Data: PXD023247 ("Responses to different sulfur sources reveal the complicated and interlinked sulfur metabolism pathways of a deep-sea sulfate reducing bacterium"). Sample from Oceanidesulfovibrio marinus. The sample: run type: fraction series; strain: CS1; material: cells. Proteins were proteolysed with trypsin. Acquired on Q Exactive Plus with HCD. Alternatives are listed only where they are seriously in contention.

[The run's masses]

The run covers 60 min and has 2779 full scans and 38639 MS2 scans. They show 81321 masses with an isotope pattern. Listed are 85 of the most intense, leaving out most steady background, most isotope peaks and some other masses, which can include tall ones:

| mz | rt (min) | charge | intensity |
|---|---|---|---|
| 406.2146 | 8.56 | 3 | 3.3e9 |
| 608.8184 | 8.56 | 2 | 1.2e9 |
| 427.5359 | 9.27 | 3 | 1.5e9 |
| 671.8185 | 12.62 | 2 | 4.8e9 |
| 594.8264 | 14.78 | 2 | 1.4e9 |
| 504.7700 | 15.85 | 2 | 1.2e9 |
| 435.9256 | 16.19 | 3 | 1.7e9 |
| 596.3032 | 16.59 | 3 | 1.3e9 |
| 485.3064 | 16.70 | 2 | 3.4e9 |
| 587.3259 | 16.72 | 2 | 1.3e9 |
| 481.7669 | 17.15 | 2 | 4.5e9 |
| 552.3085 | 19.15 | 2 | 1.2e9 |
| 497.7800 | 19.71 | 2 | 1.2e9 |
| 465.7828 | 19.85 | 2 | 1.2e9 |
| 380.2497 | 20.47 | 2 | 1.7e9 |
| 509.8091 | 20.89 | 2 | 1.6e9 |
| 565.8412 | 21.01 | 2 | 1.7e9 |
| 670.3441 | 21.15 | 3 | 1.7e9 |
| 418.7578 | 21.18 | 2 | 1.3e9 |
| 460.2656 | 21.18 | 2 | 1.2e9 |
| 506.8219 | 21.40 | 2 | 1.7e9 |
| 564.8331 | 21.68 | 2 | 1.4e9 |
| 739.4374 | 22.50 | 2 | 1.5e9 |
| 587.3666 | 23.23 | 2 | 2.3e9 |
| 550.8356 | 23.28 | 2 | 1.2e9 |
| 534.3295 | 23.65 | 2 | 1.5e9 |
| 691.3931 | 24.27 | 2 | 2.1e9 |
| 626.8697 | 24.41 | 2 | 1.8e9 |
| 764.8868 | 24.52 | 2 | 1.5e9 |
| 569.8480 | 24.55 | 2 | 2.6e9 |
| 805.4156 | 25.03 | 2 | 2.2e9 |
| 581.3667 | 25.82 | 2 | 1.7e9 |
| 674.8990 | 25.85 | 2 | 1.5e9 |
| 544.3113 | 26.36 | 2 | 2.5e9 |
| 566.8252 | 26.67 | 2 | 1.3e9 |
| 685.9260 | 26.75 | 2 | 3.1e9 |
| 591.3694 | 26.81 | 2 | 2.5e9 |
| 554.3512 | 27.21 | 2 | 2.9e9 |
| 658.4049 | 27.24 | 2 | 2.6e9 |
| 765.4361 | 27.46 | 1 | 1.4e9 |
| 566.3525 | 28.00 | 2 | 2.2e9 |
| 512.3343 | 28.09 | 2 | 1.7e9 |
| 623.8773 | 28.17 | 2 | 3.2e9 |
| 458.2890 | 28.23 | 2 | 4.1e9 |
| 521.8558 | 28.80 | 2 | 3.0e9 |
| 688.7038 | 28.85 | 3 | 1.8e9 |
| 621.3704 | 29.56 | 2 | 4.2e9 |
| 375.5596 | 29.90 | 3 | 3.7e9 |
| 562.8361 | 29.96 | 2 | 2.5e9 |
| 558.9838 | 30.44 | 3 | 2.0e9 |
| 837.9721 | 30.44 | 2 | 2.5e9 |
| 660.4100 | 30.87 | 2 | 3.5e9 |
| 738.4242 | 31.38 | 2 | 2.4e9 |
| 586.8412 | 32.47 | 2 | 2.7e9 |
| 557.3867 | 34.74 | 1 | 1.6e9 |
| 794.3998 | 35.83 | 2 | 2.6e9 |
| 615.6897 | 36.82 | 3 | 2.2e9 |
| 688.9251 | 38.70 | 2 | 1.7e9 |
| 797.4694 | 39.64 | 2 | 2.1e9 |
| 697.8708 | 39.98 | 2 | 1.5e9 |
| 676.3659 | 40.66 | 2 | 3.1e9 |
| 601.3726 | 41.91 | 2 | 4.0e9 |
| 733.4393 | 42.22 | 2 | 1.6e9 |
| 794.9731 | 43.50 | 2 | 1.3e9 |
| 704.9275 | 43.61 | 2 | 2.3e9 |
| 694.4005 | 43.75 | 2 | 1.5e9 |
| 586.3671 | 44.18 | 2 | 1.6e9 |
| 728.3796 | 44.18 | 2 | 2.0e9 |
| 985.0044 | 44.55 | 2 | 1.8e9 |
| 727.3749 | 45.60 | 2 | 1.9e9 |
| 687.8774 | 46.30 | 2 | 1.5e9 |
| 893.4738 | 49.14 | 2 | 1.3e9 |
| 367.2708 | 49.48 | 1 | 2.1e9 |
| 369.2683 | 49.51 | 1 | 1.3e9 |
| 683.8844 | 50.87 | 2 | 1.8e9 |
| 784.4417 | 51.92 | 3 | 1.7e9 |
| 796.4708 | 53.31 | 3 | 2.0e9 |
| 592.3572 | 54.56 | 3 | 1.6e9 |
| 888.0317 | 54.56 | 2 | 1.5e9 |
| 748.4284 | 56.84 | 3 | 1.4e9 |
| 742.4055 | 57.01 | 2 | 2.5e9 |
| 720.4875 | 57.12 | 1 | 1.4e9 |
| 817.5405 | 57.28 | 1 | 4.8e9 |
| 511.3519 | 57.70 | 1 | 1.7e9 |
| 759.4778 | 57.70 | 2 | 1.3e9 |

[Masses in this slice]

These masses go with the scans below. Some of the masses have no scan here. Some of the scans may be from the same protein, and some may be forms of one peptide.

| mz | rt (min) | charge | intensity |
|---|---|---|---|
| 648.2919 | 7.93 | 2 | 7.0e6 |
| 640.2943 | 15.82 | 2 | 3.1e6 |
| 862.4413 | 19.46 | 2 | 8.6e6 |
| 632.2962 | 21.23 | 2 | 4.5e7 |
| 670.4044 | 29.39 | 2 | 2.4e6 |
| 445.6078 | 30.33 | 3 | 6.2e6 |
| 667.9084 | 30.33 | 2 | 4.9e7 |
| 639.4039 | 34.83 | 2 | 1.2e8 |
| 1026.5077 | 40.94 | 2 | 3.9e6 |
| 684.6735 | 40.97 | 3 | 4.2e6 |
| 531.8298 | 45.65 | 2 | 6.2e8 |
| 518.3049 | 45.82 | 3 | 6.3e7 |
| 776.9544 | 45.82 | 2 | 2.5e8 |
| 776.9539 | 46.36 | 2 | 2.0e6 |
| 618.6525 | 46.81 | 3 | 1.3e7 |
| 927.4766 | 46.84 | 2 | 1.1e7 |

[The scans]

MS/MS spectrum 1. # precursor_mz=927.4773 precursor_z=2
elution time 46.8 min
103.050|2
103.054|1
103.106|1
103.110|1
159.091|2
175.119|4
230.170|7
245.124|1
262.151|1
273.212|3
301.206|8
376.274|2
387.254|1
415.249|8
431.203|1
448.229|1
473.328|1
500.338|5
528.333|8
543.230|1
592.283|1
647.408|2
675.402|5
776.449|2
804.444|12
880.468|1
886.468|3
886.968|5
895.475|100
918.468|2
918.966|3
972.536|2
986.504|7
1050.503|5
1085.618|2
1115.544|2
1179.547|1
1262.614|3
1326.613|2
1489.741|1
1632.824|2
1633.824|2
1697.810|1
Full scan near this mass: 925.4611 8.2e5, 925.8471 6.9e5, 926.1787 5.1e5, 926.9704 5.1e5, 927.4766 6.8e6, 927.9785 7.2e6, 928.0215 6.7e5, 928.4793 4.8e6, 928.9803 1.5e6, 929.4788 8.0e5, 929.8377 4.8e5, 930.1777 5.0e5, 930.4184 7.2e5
Marked peaks: 175.119 [y1 +R], 262.151 [y2 +S], 448.229 [y3 +W], 1050.503 [y9], 1179.547 [y10 +E], 1326.613 [y11 +F], 301.206 [b1 +(tmt)-A], 415.249 [b2 +N], 528.333 [b3 +I], 675.402 [b4 +F], 804.444 [b5 +E], 972.536 [b7 +PA], 1085.618 [b8 +L], 245.124 [y2-NH3], 431.203 [y3-NH3], 986.504 [y9-CH4SO], 1115.544 [y10-CH4SO], 1262.614 [y11-CH4SO], 1489.741 [y13-CH4SO], 273.212 [a1], 387.254 [a2], 500.338 [a3], 647.408 [a4], 776.449 [a5], 895.475 [p-CH4SO 2+], 918.468 [p-H2O 2+], 918.966 [p-NH3 2+], 159.091 [imm(W)], 230.170 [tag ion]
Peptide candidates:
#1 (tmt)-ANIFEPALSM(ox)SWSR (confidence 0.99)
Source protein: pyruvate carboxylase (E8L03_04525, A0ABX6NCB6)

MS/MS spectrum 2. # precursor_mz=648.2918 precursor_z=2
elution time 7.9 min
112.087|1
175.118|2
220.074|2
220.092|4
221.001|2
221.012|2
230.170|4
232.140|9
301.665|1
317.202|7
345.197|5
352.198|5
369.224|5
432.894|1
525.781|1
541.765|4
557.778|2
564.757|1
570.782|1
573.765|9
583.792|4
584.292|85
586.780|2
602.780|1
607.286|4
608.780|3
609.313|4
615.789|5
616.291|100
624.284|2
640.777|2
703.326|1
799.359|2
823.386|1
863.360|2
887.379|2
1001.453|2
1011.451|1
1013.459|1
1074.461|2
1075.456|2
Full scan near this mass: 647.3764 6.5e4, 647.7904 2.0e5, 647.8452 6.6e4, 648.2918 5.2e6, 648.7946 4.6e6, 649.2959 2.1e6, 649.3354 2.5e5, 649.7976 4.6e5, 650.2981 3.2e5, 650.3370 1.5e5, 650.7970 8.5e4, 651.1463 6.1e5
Marked peaks: 175.118 [y1 +R], 369.224 [y3 +PP], 345.197 [b1 +(tmt)-D], 352.198 [y3-NH3], 703.326 [b5-CH4SO], 863.360 [b6-CH4SO], 317.202 [a1], 616.291 [p-CH4SO 2+], 112.087 [imm(R-NH3)], 230.170 [tag ion]
Peptide candidates:
#1 (tmt)-DM(ox)AGM(ox)C(cam)PPR (confidence 0.90)
Source protein: pyruvate carboxylase (E8L03_04525, A0ABX6NCB6)

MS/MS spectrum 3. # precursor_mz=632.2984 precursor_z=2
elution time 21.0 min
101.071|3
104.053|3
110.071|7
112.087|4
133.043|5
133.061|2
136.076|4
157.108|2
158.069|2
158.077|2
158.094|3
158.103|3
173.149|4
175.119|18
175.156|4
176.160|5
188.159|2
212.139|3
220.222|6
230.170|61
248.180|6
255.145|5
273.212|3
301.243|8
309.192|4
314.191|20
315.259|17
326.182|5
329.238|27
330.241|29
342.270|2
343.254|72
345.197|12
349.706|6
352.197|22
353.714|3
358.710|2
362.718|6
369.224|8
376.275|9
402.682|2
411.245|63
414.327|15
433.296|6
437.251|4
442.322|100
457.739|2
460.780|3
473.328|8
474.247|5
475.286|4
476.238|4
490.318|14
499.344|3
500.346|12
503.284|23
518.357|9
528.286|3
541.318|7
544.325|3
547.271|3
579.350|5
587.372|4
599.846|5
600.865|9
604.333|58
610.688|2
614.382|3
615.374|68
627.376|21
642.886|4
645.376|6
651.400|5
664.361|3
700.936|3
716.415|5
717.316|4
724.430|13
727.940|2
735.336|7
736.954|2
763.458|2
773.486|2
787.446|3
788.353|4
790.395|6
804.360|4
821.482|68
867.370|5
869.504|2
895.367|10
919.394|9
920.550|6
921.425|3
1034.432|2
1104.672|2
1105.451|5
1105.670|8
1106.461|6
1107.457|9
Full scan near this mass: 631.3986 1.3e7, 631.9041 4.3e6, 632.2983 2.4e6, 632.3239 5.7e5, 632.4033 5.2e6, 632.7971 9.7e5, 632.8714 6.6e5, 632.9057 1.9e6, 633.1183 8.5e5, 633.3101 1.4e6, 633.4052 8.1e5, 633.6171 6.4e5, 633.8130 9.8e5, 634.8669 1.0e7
Relative to scan 2, the neutral mass is about 31.99 Da lighter. The peaks in common include that scan's b1, y1 and y3.
Marked peaks: 175.119 [y1 +R], 369.224 [y3 +PP], 717.316 [y6 +GMC(cam)], 788.353 [y7 +A], 919.394 [y8 +M], 345.197 [b1 +(tmt)-D], 476.238 [b2 +M], 547.271 [b3 +A], 735.336 [b5 +GM], 895.367 [b6 +C(cam)], 157.108 [y1-H2O], 158.094 [y1-NH3], 255.145 [y2-NH3], 352.197 [y3-NH3], 867.370 [a6], 104.053 [imm(M)], 112.087 [imm(R-NH3)], 133.043 [imm(C(cam))], 230.170 [tag ion]
Peptide candidates:
#1 (tmt)-DMAGMC(cam)PPR (confidence 0.90)
Source protein: pyruvate carboxylase (E8L03_04525, A0ABX6NCB6)
Probable second peptide in the scan: (tmt)-LVPPHGGK(tmt) (2+), giving 376.275 [y1], 433.296 [y2], 442.322 [b2], 490.318 [y3], 627.376 [y4], 724.430 [y5], 773.486 [b5], 821.482 [y6], 920.550 [y7]

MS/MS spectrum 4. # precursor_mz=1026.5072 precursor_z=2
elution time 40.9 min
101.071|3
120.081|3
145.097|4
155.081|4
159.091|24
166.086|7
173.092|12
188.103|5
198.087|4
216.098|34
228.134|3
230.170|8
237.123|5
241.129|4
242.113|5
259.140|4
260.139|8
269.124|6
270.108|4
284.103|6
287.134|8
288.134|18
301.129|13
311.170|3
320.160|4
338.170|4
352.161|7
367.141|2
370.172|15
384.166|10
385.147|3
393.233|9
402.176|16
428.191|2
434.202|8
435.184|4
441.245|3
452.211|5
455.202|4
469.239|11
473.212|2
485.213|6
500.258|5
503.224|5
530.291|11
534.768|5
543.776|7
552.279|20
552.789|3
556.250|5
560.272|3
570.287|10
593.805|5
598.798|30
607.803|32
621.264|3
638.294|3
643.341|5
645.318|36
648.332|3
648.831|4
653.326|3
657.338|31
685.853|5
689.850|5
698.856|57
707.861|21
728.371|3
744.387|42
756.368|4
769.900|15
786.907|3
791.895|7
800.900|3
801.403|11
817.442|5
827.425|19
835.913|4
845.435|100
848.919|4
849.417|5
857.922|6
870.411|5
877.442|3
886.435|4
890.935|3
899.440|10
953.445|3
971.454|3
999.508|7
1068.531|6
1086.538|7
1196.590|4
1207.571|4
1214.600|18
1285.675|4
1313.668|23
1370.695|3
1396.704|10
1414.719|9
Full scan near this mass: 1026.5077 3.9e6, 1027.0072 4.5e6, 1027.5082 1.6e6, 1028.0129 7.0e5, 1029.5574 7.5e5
Marked peaks: 166.086 [y1 +F], 237.123 [y2 +A], 338.170 [y3 +T], 452.211 [y4 +N], 638.294 [y5 +W], 1207.571 [y11], 393.233 [b1 +(tmt)-Y], 530.291 [b2 +H], 645.318 [b3 +D], 744.387 [b4 +V], 845.435 [b5 +T], 999.508 [b7 +PG], 1086.538 [b8 +S], 543.776 [b8 2+], 1214.600 [b9 +Q], 607.803 [b9 2+], 1313.668 [b10 +V], 657.338 [b10 2+], 1414.719 [b11 +T], 707.861 [b11 2+], 800.900 [b12 2+ +W], 857.922 [b13 2+ +N], 320.160 [y3-H2O], 434.202 [y4-H2O], 435.184 [y4-NH3], 621.264 [y5-NH3], 827.425 [b5-H2O], 1068.531 [b8-H2O], 534.768 [b8-H2O 2+], 1196.590 [b9-H2O], 598.798 [b9-H2O 2+], 648.332 [b10-H2O 2+], 648.831 [b10-NH3 2+], 1396.704 [b11-H2O], 698.856 [b11-H2O 2+], 791.895 [b12-H2O 2+], 848.919 [b13-H2O 2+], 899.440 [b14-H2O 2+], 817.442 [a5], 1285.675 [a10], 145.097 [int. TA-CO], 155.081 [int. PG], 173.092 [int. TA], 188.103 [int. SQ-CO], 198.087 [int. SQ-H2O], 216.098 [int. SQ], 228.134 [int. QV], 242.113 [int. PGS], 260.139 [int. TW-CO], 269.124 [int. NTA-H2O], 287.134 [int. NTA], 288.134 [int. TW], 301.129 [int. WN], 352.161 [int. HDV], 370.172 [int. PGSQ], 384.166 [int. TWN-H2O], 402.176 [int. TWN], 469.239 [int. PGSQV], 473.212 [int. WNTA], 503.224 [int. TWNT], 570.287 [int. PGSQVT], 101.071 [imm(Q)], 120.081 [imm(F)], 159.091 [imm(W)], 230.170 [tag ion], 849.417 [b13-H2O 2+ isotope]
Peptide candidates:
#1 (tmt)-YHDVTPGSQVTWNTAF (confidence 0.99)
Source protein: pyruvate carboxylase (E8L03_04525, A0ABX6NCB6)

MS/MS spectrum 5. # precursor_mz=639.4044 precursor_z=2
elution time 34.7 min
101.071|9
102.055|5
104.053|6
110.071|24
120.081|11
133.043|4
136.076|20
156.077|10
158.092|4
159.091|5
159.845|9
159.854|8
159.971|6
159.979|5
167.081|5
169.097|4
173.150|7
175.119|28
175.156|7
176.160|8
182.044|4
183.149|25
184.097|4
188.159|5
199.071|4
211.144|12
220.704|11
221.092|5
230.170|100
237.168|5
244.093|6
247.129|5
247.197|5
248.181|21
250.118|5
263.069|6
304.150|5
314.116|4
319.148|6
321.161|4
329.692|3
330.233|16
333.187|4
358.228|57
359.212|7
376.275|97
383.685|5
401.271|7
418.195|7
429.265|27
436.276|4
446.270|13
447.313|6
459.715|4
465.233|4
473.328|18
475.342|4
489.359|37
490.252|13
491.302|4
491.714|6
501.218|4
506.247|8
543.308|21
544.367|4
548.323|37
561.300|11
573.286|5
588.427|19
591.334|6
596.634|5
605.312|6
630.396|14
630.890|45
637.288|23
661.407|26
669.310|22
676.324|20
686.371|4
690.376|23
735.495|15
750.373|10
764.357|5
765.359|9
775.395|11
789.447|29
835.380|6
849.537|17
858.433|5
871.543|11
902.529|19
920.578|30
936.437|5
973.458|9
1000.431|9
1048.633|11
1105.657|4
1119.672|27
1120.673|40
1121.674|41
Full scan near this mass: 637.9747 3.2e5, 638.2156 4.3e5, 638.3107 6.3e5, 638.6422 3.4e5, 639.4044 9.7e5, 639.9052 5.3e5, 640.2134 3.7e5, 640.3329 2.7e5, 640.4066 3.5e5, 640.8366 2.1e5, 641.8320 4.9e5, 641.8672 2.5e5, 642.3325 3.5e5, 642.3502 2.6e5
Marked peaks: 376.275 [y1 +K(tmt)], 489.359 [y2 +L], 588.427 [y3 +V], 735.495 [y4 +F], 849.537 [y5 +N], 920.578 [y6 +A], 358.228 [b1 +(tmt)-Q], 429.265 [b2 +A], 543.308 [b3 +N], 690.376 [b4 +F], 789.447 [b5 +V], 902.529 [b6 +L], 330.233 [a1], 401.271 [a2], 630.396 [p-H2O 2+], 630.890 [p-NH3 2+], 101.071 [imm(Q)], 120.081 [imm(F)], 230.170 [tag ion]
Peptide candidates:
#1 (tmt)-QANFVLK(tmt) (confidence 0.99)
Source protein: pyruvate carboxylase (E8L03_04525, A0ABX6NCB6)

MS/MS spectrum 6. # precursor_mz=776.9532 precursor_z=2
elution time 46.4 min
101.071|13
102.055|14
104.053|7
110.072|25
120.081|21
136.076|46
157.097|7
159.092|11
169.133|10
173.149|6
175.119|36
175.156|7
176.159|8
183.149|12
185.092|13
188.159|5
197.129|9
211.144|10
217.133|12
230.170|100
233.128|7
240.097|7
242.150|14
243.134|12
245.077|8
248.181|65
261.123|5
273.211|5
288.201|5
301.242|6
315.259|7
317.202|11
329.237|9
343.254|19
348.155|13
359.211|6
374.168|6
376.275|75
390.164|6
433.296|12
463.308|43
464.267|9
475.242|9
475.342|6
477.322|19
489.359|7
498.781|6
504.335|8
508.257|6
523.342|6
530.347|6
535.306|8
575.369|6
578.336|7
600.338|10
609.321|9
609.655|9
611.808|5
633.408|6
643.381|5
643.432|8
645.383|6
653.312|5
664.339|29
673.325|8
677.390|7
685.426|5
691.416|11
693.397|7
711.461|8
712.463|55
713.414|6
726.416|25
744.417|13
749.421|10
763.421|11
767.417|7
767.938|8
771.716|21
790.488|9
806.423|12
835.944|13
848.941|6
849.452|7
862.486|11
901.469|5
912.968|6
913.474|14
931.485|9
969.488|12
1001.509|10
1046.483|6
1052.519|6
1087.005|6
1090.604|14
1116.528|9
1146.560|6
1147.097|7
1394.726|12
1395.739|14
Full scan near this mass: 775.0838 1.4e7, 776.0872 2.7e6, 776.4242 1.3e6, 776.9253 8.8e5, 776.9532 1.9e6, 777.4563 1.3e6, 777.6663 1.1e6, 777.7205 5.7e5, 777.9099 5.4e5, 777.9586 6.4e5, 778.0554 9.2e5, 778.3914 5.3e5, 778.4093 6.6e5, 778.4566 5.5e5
Marked peaks: 376.275 [y1 +K(tmt)], 463.308 [y2 +S], 578.336 [y3 +D], 691.416 [y4 +L], 790.488 [y5 +V], 317.202 [b1 +(tmt)-S], 464.267 [b2 +F], 535.306 [b3 +A], 664.339 [b4 +E], 763.421 [b5 +V], 862.486 [b6 +V], 1090.604 [b8 +LD], 767.938 [p-H2O 2+], 348.155 [int. FAE], 102.055 [imm(E)], 120.081 [imm(F)], 230.170 [tag ion]
Peptide candidates:
#1 (tmt)-SFAEVVLDSK(tmt) (confidence 0.99)
Source protein: pyruvate carboxylase (E8L03_04525, A0ABX6NCB6)

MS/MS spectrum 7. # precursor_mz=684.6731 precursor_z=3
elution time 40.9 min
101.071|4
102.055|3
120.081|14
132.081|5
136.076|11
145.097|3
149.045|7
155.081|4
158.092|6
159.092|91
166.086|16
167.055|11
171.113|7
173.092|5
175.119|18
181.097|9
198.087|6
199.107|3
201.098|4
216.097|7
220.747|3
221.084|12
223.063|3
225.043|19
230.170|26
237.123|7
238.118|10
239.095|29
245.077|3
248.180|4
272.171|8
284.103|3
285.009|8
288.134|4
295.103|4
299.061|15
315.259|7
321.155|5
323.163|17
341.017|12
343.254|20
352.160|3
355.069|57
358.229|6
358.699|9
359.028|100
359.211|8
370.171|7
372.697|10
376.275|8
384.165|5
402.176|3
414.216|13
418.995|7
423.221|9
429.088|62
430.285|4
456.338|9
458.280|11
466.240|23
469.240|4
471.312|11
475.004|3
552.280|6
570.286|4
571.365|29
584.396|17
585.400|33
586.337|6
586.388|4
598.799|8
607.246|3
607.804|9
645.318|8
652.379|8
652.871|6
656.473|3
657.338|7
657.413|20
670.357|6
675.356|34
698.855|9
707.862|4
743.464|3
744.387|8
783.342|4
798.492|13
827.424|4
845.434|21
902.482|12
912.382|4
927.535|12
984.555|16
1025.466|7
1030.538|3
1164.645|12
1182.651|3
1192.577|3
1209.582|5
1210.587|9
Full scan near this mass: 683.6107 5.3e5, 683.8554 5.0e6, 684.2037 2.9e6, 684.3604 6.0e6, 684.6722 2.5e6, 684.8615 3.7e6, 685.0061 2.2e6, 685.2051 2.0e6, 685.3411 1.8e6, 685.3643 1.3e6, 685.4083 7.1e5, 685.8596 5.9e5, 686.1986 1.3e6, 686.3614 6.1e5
Same neutral mass as scan 4, in a different charge state and at about the same time. The peaks in common include scan 4's b3, b4, b5, b9 2+, b10 2+, b11 2+, y1 and y2.
Marked peaks: 166.086 [y1 +F], 237.123 [y2 +A], 645.318 [b3 +(tmt)-YHD], 323.163 [b3 2+], 744.387 [b4 +V], 372.697 [b4 2+], 845.434 [b5 +T], 423.221 [b5 2+], 607.804 [b9 2+], 657.338 [b10 2+ +V], 707.862 [b11 2+ +T], 827.424 [b5-H2O], 414.216 [b5-H2O 2+], 598.799 [b9-H2O 2+], 698.855 [b11-H2O 2+], 352.160 [int. HDV], 370.171 [int. PGSQ], 384.165 [int. TWN-H2O], 402.176 [int. TWN], 469.240 [int. PGSQV], 570.286 [int. PGSQVT], 101.071 [imm(Q)], 120.081 [imm(F)], 136.076 [imm(Y)], 159.092 [imm(W)], 230.170 [tag ion]
Peptide candidates:
#1 (tmt)-YHDVTPGSQVTWNTAF (confidence 0.99)
Source protein: pyruvate carboxylase (E8L03_04525, A0ABX6NCB6)

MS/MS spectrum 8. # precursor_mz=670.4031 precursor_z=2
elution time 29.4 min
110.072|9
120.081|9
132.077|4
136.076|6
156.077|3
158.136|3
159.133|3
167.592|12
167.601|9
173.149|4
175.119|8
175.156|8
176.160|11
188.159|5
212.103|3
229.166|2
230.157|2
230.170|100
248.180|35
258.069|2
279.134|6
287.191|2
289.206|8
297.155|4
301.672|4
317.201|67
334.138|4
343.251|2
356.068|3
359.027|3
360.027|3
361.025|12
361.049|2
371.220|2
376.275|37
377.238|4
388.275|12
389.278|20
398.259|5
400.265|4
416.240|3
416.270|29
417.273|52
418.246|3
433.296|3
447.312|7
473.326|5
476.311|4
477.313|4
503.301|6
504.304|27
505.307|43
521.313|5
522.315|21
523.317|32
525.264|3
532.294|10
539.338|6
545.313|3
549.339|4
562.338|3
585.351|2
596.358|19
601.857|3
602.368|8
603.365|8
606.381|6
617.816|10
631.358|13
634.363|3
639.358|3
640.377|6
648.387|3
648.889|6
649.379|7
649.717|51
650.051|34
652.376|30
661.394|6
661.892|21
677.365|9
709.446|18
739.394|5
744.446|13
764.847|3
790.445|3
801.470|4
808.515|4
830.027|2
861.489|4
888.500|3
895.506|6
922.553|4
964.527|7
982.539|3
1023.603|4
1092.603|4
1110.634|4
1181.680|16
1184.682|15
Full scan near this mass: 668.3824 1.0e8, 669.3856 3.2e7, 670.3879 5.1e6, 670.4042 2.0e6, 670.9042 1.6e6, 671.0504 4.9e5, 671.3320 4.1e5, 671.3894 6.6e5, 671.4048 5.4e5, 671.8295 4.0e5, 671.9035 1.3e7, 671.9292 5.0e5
Marked peaks: 376.275 [y1 +K(tmt)], 539.338 [y2 +Y], 596.358 [y3 +G], 709.446 [y4 +L], 808.515 [y5 +V], 922.553 [y6 +N], 1023.603 [y7 +T], 317.201 [b1 +(tmt)-S], 418.246 [b2 +T], 532.294 [b3 +N], 631.358 [b4 +V], 744.446 [b5 +L], 801.470 [b6 +G], 964.527 [b7 +Y], 522.315 [y2-NH3], 503.301 [y7-H2O 2+], 289.206 [a1], 603.365 [a4], 661.394 [p-H2O 2+], 661.892 [p-NH3 2+], 136.076 [imm(Y)], 230.170 [tag ion]
Peptide candidates:
#1 (tmt)-STNVLGYK(tmt) (confidence 0.99)
Source protein: pyruvate carboxylase (E8L03_04525, A0ABX6NCB6)

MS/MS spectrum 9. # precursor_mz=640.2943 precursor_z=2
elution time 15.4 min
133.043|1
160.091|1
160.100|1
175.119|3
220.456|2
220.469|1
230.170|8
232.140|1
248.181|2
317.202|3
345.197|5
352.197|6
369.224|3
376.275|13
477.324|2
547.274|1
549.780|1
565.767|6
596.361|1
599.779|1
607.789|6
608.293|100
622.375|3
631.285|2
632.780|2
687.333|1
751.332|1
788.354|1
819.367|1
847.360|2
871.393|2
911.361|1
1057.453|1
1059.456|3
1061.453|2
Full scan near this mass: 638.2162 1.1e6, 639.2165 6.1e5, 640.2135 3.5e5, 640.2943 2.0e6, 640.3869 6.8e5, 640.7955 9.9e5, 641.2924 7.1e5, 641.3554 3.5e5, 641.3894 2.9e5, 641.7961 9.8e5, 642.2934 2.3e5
Marked peaks: 175.119 [y1 +R], 369.224 [y3 +PP], 345.197 [b1 +(tmt)-D], 547.274 [b3 +MA], 751.332 [b5 +GM(ox)], 911.361 [b6 +C(cam)], 352.197 [y3-NH3], 871.393 [y8-CH4SO], 687.333 [b5-CH4SO], 847.360 [b6-CH4SO], 317.202 [a1], 608.293 [p-CH4SO 2+], 631.285 [p-H2O 2+], 133.043 [imm(C(cam))], 230.170 [tag ion]
Peptide candidates:
#1 (tmt)-DMAGM(ox)C(cam)PPR (confidence 0.50)
#2 (tmt)-DM(ox)AGMC(cam)PPR (confidence 0.40)
Source protein: pyruvate carboxylase (E8L03_04525, A0ABX6NCB6)

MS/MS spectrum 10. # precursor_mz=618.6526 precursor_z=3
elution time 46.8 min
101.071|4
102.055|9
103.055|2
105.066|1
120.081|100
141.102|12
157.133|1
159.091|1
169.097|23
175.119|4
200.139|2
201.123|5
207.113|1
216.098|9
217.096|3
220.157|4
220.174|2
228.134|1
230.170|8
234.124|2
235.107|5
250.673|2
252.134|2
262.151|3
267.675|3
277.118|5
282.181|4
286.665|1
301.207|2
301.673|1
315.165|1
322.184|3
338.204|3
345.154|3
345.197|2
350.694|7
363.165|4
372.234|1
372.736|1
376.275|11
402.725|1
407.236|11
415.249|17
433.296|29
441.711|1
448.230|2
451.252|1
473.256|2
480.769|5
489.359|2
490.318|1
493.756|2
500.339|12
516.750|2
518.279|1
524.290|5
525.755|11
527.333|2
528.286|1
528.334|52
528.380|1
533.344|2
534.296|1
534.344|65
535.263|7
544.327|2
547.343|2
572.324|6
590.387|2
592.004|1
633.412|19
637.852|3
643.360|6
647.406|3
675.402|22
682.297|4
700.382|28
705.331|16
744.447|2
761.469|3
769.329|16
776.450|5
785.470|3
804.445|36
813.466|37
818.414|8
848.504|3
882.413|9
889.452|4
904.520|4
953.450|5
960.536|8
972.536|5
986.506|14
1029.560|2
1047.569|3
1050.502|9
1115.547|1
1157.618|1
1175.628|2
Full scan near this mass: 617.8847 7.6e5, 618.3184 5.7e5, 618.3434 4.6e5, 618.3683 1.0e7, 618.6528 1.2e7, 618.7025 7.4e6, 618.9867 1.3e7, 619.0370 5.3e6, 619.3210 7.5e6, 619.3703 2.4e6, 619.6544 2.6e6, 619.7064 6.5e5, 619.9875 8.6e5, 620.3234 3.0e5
Same neutral mass as scan 1, at another charge and at about the same time. The peaks in common include that scan's b3, b4, b5, b7, y1, y2, y3 and y9.
Marked peaks: 175.119 [y1 +R], 262.151 [y2 +S], 448.230 [y3 +W], 535.263 [y4 +S], 682.297 [y5 +M(ox)], 769.329 [y6 +S], 882.413 [y7 +L], 441.711 [y7 2+], 953.450 [y8 +A], 1050.502 [y9 +P], 525.755 [y9 2+], 301.207 [b1 +(tmt)-A], 415.249 [b2 +N], 528.334 [b3 +I], 675.402 [b4 +F], 804.445 [b5 +E], 972.536 [b7 +PA], 705.331 [y6-CH4SO], 818.414 [y7-CH4SO], 889.452 [y8-CH4SO], 986.506 [y9-CH4SO], 493.756 [y9-CH4SO 2+], 516.750 [y9-H2O 2+], 1115.547 [y10-CH4SO], 500.339 [a3], 647.406 [a4], 776.450 [a5], 141.102 [int. PA-CO], 169.097 [int. PA], 200.139 [int. NI-CO], 201.123 [int. LS], 228.134 [int. NI], 277.118 [int. FE], 282.181 [int. PAL], 102.055 [imm(E)], 120.081 [imm(F)], 159.091 [imm(W)], 230.170 [tag ion]
Peptide candidates:
#1 (tmt)-ANIFEPALSM(ox)SWSR (confidence 0.99)
Source protein: pyruvate carboxylase (E8L03_04525, A0ABX6NCB6)

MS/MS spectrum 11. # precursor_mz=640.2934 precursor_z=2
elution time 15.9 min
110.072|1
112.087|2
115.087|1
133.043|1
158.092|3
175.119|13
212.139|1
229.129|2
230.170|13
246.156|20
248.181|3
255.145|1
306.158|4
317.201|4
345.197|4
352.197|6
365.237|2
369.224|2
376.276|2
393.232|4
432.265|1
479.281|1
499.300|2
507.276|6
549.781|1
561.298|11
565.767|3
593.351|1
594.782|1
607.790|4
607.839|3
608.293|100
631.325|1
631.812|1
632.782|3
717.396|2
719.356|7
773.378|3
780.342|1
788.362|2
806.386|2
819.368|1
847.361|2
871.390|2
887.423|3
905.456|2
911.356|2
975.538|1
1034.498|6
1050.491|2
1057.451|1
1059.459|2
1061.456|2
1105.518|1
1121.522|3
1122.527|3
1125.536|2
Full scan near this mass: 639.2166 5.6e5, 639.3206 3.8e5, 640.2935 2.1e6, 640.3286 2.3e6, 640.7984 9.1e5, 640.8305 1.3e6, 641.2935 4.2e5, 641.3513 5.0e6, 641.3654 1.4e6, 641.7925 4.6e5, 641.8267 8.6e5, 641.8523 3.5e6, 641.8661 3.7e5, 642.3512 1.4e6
Relative to scan 2, the neutral mass is about 16.00 Da lighter. Shared peaks include scan 2's b1, y1 and y3.
Marked peaks: 175.119 [y1 +R], 369.224 [y3 +PP], 345.197 [b1 +(tmt)-D], 911.356 [b6], 158.092 [y1-NH3], 255.145 [y2-NH3], 352.197 [y3-NH3], 871.390 [y8-CH4SO], 847.361 [b6-CH4SO], 317.201 [a1], 608.293 [p-CH4SO 2+], 112.087 [imm(R-NH3)], 133.043 [imm(C(cam))], 230.170 [tag ion]
Peptide candidates:
#1 (tmt)-DM(ox)AGMC(cam)PPR (confidence 0.75)
#2 (tmt)-DMAGM(ox)C(cam)PPR (confidence 0.10)
Source protein: pyruvate carboxylase (E8L03_04525, A0ABX6NCB6)

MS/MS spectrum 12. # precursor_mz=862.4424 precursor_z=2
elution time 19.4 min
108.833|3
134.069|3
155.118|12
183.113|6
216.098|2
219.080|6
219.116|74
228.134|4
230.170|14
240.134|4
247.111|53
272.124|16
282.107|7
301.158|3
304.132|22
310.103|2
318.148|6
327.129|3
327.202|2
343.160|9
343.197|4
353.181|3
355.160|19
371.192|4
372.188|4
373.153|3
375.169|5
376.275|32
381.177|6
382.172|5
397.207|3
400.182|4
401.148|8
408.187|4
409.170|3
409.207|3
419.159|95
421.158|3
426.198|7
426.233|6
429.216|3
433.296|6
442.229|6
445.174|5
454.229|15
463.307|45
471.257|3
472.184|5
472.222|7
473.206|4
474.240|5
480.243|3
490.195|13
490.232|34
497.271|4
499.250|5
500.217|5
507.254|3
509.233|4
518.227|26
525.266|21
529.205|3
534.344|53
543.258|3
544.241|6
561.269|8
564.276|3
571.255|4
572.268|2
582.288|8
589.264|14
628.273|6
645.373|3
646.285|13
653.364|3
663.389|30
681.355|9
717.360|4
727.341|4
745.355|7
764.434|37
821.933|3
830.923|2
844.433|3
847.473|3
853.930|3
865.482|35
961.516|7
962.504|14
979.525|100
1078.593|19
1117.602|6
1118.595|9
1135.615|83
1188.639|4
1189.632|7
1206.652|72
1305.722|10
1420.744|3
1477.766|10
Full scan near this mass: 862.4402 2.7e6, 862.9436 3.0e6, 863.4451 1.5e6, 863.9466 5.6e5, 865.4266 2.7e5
Marked peaks: 376.275 [y1 +K(tmt)], 463.307 [y2 +S], 534.344 [y3 +A], 663.389 [y4 +E], 764.434 [y5 +T], 865.482 [y6 +T], 979.525 [y7 +N], 1078.593 [y8 +V], 1135.615 [y9 +G], 1206.652 [y10 +A], 1305.722 [y11 +V], 653.364 [y11 2+], 1420.744 [y12 +D], 1477.766 [y13 +G], 247.111 [b2 +M(ox)V], 304.132 [b3 +G], 419.159 [b4 +D], 518.227 [b5 +V], 589.264 [b6 +A], 646.285 [b7 +G], 745.355 [b8 +V], 645.373 [y4-H2O], 847.473 [y6-H2O], 961.516 [y7-H2O], 962.504 [y7-NH3], 1117.602 [y9-H2O], 1118.595 [y9-NH3], 1188.639 [y10-H2O], 1189.632 [y10-NH3], 183.113 [b2-CH4SO], 240.134 [b3-CH4SO], 355.160 [b4-CH4SO], 401.148 [b4-H2O], 454.229 [b5-CH4SO], 500.217 [b5-H2O], 525.266 [b6-CH4SO], 571.255 [b6-H2O], 582.288 [b7-CH4SO], 628.273 [b7-H2O], 681.355 [b8-CH4SO], 727.341 [b8-H2O], 219.116 [a2], 490.232 [a5], 561.269 [a6], 717.360 [a8], 853.930 [p-NH3 2+], 216.098 [int. NT], 228.134 [int. VAG], 272.124 [int. VGD], 327.202 [int. VAGV], 343.160 [int. GDVA], 371.192 [int. VGDV], 372.188 [int. GVNT], 230.170 [tag ion]
Peptide candidates:
#1 M(ox)VGDVAGVNTTEASK(tmt) (confidence 0.99)
Source protein: pyruvate carboxylase (E8L03_04525, A0ABX6NCB6)

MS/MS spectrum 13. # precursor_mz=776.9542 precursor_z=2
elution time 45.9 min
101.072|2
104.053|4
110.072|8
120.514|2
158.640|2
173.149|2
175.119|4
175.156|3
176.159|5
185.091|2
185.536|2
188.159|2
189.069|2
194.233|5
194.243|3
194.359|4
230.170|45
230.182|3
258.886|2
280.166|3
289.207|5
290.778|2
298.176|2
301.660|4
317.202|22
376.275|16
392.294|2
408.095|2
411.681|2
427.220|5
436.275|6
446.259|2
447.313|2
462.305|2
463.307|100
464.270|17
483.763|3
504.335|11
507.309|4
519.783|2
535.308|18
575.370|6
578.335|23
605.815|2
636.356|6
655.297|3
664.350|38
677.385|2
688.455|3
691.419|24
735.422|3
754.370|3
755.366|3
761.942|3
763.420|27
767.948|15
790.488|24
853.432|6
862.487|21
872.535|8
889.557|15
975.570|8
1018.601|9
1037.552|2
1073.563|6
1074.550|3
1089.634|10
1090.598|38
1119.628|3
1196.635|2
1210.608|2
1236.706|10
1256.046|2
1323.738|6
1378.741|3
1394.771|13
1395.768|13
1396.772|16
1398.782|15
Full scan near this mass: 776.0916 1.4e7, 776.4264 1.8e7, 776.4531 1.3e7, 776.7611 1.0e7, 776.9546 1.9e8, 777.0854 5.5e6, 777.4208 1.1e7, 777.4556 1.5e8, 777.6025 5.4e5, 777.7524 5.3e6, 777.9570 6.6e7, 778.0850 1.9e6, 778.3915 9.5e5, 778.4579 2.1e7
The same precursor as scan 6. Shared peaks include scan 6's b5, b6, b8, y1, y2, y3, y4 and y5.
Marked peaks: 376.275 [y1 +K(tmt)], 463.307 [y2 +S], 578.335 [y3 +D], 691.419 [y4 +L], 790.488 [y5 +V], 889.557 [y6 +V], 1018.601 [y7 +E], 1089.634 [y8 +A], 1236.706 [y9 +F], 317.202 [b1 +(tmt)-S], 464.270 [b2 +F], 535.308 [b3 +A], 664.350 [b4 +E], 763.420 [b5 +V], 862.487 [b6 +V], 975.570 [b7 +L], 1090.598 [b8 +D], 872.535 [y6-NH3], 446.259 [b2-H2O], 289.207 [a1], 436.275 [a2], 507.309 [a3], 636.356 [a4], 735.422 [a5], 767.948 [p-H2O 2+], 230.170 [tag ion]
Peptide candidates:
#1 (tmt)-SFAEVVLDSK(tmt) (confidence 0.99)
Source protein: pyruvate carboxylase (E8L03_04525, A0ABX6NCB6)
Probable second peptide in the scan: (tmt)-YDM(ox)VVLATGMQPSLAGAK(tmt) (3+), giving 447.313 [y2], 504.335 [y3], 575.370 [y4], 655.297 [b3], 688.455 [y5], 853.432 [b5], 1037.552 [b7]

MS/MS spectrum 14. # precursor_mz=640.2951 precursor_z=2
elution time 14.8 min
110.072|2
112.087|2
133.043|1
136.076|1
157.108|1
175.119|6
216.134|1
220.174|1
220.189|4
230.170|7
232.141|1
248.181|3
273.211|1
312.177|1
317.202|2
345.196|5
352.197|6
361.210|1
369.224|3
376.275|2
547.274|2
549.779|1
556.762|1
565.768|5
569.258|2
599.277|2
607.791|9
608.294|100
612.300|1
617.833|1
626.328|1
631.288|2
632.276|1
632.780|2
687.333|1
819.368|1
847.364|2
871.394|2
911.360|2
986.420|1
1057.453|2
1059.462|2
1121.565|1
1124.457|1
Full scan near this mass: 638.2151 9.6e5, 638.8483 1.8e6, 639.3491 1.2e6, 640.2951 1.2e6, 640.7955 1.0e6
Compared with scan 2, the neutral mass is about 15.99 Da lighter. Recurring here: that scan's b1, y1 and y3.
Marked peaks: 175.119 [y1 +R], 369.224 [y3 +PP], 345.196 [b1 +(tmt)-D], 547.274 [b3 +MA], 911.360 [b6 +GM(ox)C(cam)], 157.108 [y1-H2O], 352.197 [y3-NH3], 871.394 [y8-CH4SO], 687.333 [b5-CH4SO], 847.364 [b6-CH4SO], 317.202 [a1], 608.294 [p-CH4SO 2+], 631.288 [p-H2O 2+], 112.087 [imm(R-NH3)], 133.043 [imm(C(cam))], 230.170 [tag ion]
Peptide candidates:
#1 (tmt)-DMAGM(ox)C(cam)PPR (confidence 0.85)
#2 none of these (confidence 0.15)
Source protein: pyruvate carboxylase (E8L03_04525, A0ABX6NCB6)

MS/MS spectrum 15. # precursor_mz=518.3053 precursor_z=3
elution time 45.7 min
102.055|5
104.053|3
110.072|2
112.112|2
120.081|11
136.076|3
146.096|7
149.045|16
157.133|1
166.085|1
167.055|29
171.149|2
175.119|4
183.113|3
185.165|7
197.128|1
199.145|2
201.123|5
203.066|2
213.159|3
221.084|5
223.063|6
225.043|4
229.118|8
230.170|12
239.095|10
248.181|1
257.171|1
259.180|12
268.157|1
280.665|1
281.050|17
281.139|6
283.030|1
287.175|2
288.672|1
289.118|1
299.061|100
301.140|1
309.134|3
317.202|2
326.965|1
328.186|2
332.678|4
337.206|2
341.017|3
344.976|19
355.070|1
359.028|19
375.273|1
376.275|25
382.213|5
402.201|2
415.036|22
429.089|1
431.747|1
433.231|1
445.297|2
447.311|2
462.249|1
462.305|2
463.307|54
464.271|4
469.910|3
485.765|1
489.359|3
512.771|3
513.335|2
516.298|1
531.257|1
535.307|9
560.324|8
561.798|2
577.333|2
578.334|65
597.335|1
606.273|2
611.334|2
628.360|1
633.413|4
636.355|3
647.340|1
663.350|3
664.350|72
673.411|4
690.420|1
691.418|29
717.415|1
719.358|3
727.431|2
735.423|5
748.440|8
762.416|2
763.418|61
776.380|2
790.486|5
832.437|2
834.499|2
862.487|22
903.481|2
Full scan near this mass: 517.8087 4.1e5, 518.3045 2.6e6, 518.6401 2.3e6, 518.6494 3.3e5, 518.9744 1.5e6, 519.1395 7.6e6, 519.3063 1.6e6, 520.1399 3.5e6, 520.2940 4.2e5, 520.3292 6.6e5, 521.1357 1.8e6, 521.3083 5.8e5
The same neutral mass as scan 13, at another charge and at about the same time. Shared peaks include that scan's b4, b5, b6, y1, y2, y3, y4 and y5.
Marked peaks: 376.275 [y1 +K(tmt)], 463.307 [y2 +S], 578.334 [y3 +D], 691.418 [y4 +L], 790.486 [y5 +V], 317.202 [b1 +(tmt)-S], 464.271 [b2 +F], 535.307 [b3 +A], 664.350 [b4 +E], 763.418 [b5 +V], 862.487 [b6 +V], 445.297 [y2-H2O], 560.324 [y3-H2O], 280.665 [y3-H2O 2+], 673.411 [y4-H2O], 337.206 [y4-H2O 2+], 636.355 [a4], 735.423 [a5], 171.149 [int. VV-CO], 185.165 [int. VL-CO], 199.145 [int. VV], 201.123 [int. EV-CO], 203.066 [int. DS], 213.159 [int. VL], 229.118 [int. EV], 328.186 [int. EVV], 102.055 [imm(E)], 120.081 [imm(F)], 230.170 [tag ion]
Peptide candidates:
#1 (tmt)-SFAEVVLDSK(tmt) (confidence 0.99)
Source protein: pyruvate carboxylase (E8L03_04525, A0ABX6NCB6)

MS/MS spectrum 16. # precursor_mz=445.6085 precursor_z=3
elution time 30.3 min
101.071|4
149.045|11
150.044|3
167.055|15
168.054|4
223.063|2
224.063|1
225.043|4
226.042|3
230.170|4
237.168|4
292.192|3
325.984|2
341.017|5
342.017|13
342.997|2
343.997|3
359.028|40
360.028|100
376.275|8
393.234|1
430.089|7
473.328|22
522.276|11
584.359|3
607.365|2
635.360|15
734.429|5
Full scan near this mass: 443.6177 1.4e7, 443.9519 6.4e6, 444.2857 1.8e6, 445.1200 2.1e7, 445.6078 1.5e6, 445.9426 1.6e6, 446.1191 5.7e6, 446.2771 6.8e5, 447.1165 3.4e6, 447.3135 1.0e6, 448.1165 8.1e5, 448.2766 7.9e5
Marked peaks: 376.275 [y1 +K(tmt)], 473.328 [y2 +P], 237.168 [y2 2+], 393.234 [b1 +(tmt)-Y], 522.276 [b2 +E], 635.360 [b3 +I], 734.429 [b4 +V], 584.359 [y3-NH3], 607.365 [a3], 101.071 [imm(Q)], 230.170 [tag ion]
Peptide candidates:
#1 (tmt)-YEIVQPK(tmt) (confidence 0.99)
Source protein: pyruvate carboxylase (E8L03_04525, A0ABX6NCB6)

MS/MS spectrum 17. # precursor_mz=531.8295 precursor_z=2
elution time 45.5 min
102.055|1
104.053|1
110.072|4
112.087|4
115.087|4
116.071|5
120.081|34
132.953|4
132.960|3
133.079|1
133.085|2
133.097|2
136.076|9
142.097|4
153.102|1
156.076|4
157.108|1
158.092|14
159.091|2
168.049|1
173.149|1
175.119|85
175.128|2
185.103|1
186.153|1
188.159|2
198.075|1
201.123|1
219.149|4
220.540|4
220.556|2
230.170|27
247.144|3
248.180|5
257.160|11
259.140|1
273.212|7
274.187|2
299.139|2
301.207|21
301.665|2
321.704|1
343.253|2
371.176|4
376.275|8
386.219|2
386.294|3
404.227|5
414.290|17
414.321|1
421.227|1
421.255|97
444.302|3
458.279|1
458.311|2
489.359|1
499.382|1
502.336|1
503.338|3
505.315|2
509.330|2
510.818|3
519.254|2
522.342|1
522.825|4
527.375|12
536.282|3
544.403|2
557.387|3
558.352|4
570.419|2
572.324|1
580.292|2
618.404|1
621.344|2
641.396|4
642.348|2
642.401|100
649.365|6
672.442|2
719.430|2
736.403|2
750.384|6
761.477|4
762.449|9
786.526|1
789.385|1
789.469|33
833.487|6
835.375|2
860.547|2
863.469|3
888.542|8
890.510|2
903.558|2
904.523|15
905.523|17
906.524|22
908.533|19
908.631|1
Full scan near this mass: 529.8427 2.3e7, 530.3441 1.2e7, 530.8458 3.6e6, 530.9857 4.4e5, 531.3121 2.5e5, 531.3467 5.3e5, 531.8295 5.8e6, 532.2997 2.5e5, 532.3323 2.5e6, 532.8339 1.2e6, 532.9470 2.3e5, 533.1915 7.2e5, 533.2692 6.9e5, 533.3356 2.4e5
Marked peaks: 175.119 [y1 +R], 274.187 [y2 +V], 421.255 [y3 +F], 536.282 [y4 +D], 649.365 [y5 +L], 762.449 [y6 +I], 301.207 [b1 +(tmt)-A], 414.290 [b2 +I], 527.375 [b3 +L], 642.401 [b4 +D], 789.469 [b5 +F], 888.542 [b6 +V], 157.108 [y1-H2O], 158.092 [y1-NH3], 257.160 [y2-NH3], 404.227 [y3-NH3], 519.254 [y4-NH3], 273.212 [a1], 386.294 [a2], 499.382 [a3], 761.477 [a5], 860.547 [a6], 522.825 [p-H2O 2+], 219.149 [int. FV-CO], 247.144 [int. FV], 112.087 [imm(R-NH3)], 120.081 [imm(F)], 230.170 [tag ion]
Peptide candidates:
#1 (tmt)-AILDFVR (confidence 0.99)
Source protein: pyruvate carboxylase (E8L03_04525, A0ABX6NCB6)

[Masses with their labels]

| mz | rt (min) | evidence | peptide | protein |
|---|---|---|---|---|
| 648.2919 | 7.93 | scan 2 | (tmt)-DM(ox)AGM(ox)C(cam)PPR | pyruvate carboxylase (A0ABX6NCB6) |
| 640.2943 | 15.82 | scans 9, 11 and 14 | (tmt)-DMAGM(ox)C(cam)PPR | pyruvate carboxylase (A0ABX6NCB6) |
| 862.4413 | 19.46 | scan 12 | M(ox)VGDVAGVNTTEASK(tmt) | pyruvate carboxylase (A0ABX6NCB6) |
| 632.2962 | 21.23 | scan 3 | (tmt)-DMAGMC(cam)PPR | pyruvate carboxylase (A0ABX6NCB6) |
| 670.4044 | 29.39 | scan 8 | (tmt)-STNVLGYK(tmt) | pyruvate carboxylase (A0ABX6NCB6) |
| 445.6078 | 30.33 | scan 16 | (tmt)-YEIVQPK(tmt) | pyruvate carboxylase (A0ABX6NCB6) |
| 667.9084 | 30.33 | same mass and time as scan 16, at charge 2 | (tmt)-YEIVQPK(tmt) | pyruvate carboxylase (A0ABX6NCB6) |
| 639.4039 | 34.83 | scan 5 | (tmt)-QANFVLK(tmt) | pyruvate carboxylase (A0ABX6NCB6) |
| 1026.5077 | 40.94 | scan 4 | (tmt)-YHDVTPGSQVTWNTAF | pyruvate carboxylase (A0ABX6NCB6) |
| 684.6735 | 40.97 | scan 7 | (tmt)-YHDVTPGSQVTWNTAF | pyruvate carboxylase (A0ABX6NCB6) |
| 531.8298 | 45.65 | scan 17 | (tmt)-AILDFVR | pyruvate carboxylase (A0ABX6NCB6) |
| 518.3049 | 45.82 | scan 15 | (tmt)-SFAEVVLDSK(tmt) | pyruvate carboxylase (A0ABX6NCB6) |
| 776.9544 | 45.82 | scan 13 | (tmt)-SFAEVVLDSK(tmt) | pyruvate carboxylase (A0ABX6NCB6) |
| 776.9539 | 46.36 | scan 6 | (tmt)-SFAEVVLDSK(tmt) | pyruvate carboxylase (A0ABX6NCB6) |
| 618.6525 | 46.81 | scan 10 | (tmt)-ANIFEPALSM(ox)SWSR | pyruvate carboxylase (A0ABX6NCB6) |
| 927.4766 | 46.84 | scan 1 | (tmt)-ANIFEPALSM(ox)SWSR | pyruvate carboxylase (A0ABX6NCB6) |

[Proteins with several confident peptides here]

- Scans 1, 2, 3, 4, 5, 6, 7, 8, 9, 10, 11, 12, 13, 14, 15, 16 and 17: 9 peptides of pyruvate carboxylase (E8L03_04525, A0ABX6NCB6). These scans cover residues 505-511, 528-534, 619-626, 661-684, 701-715, 723-731, 815-821 and 884-899 of its 1234 residues.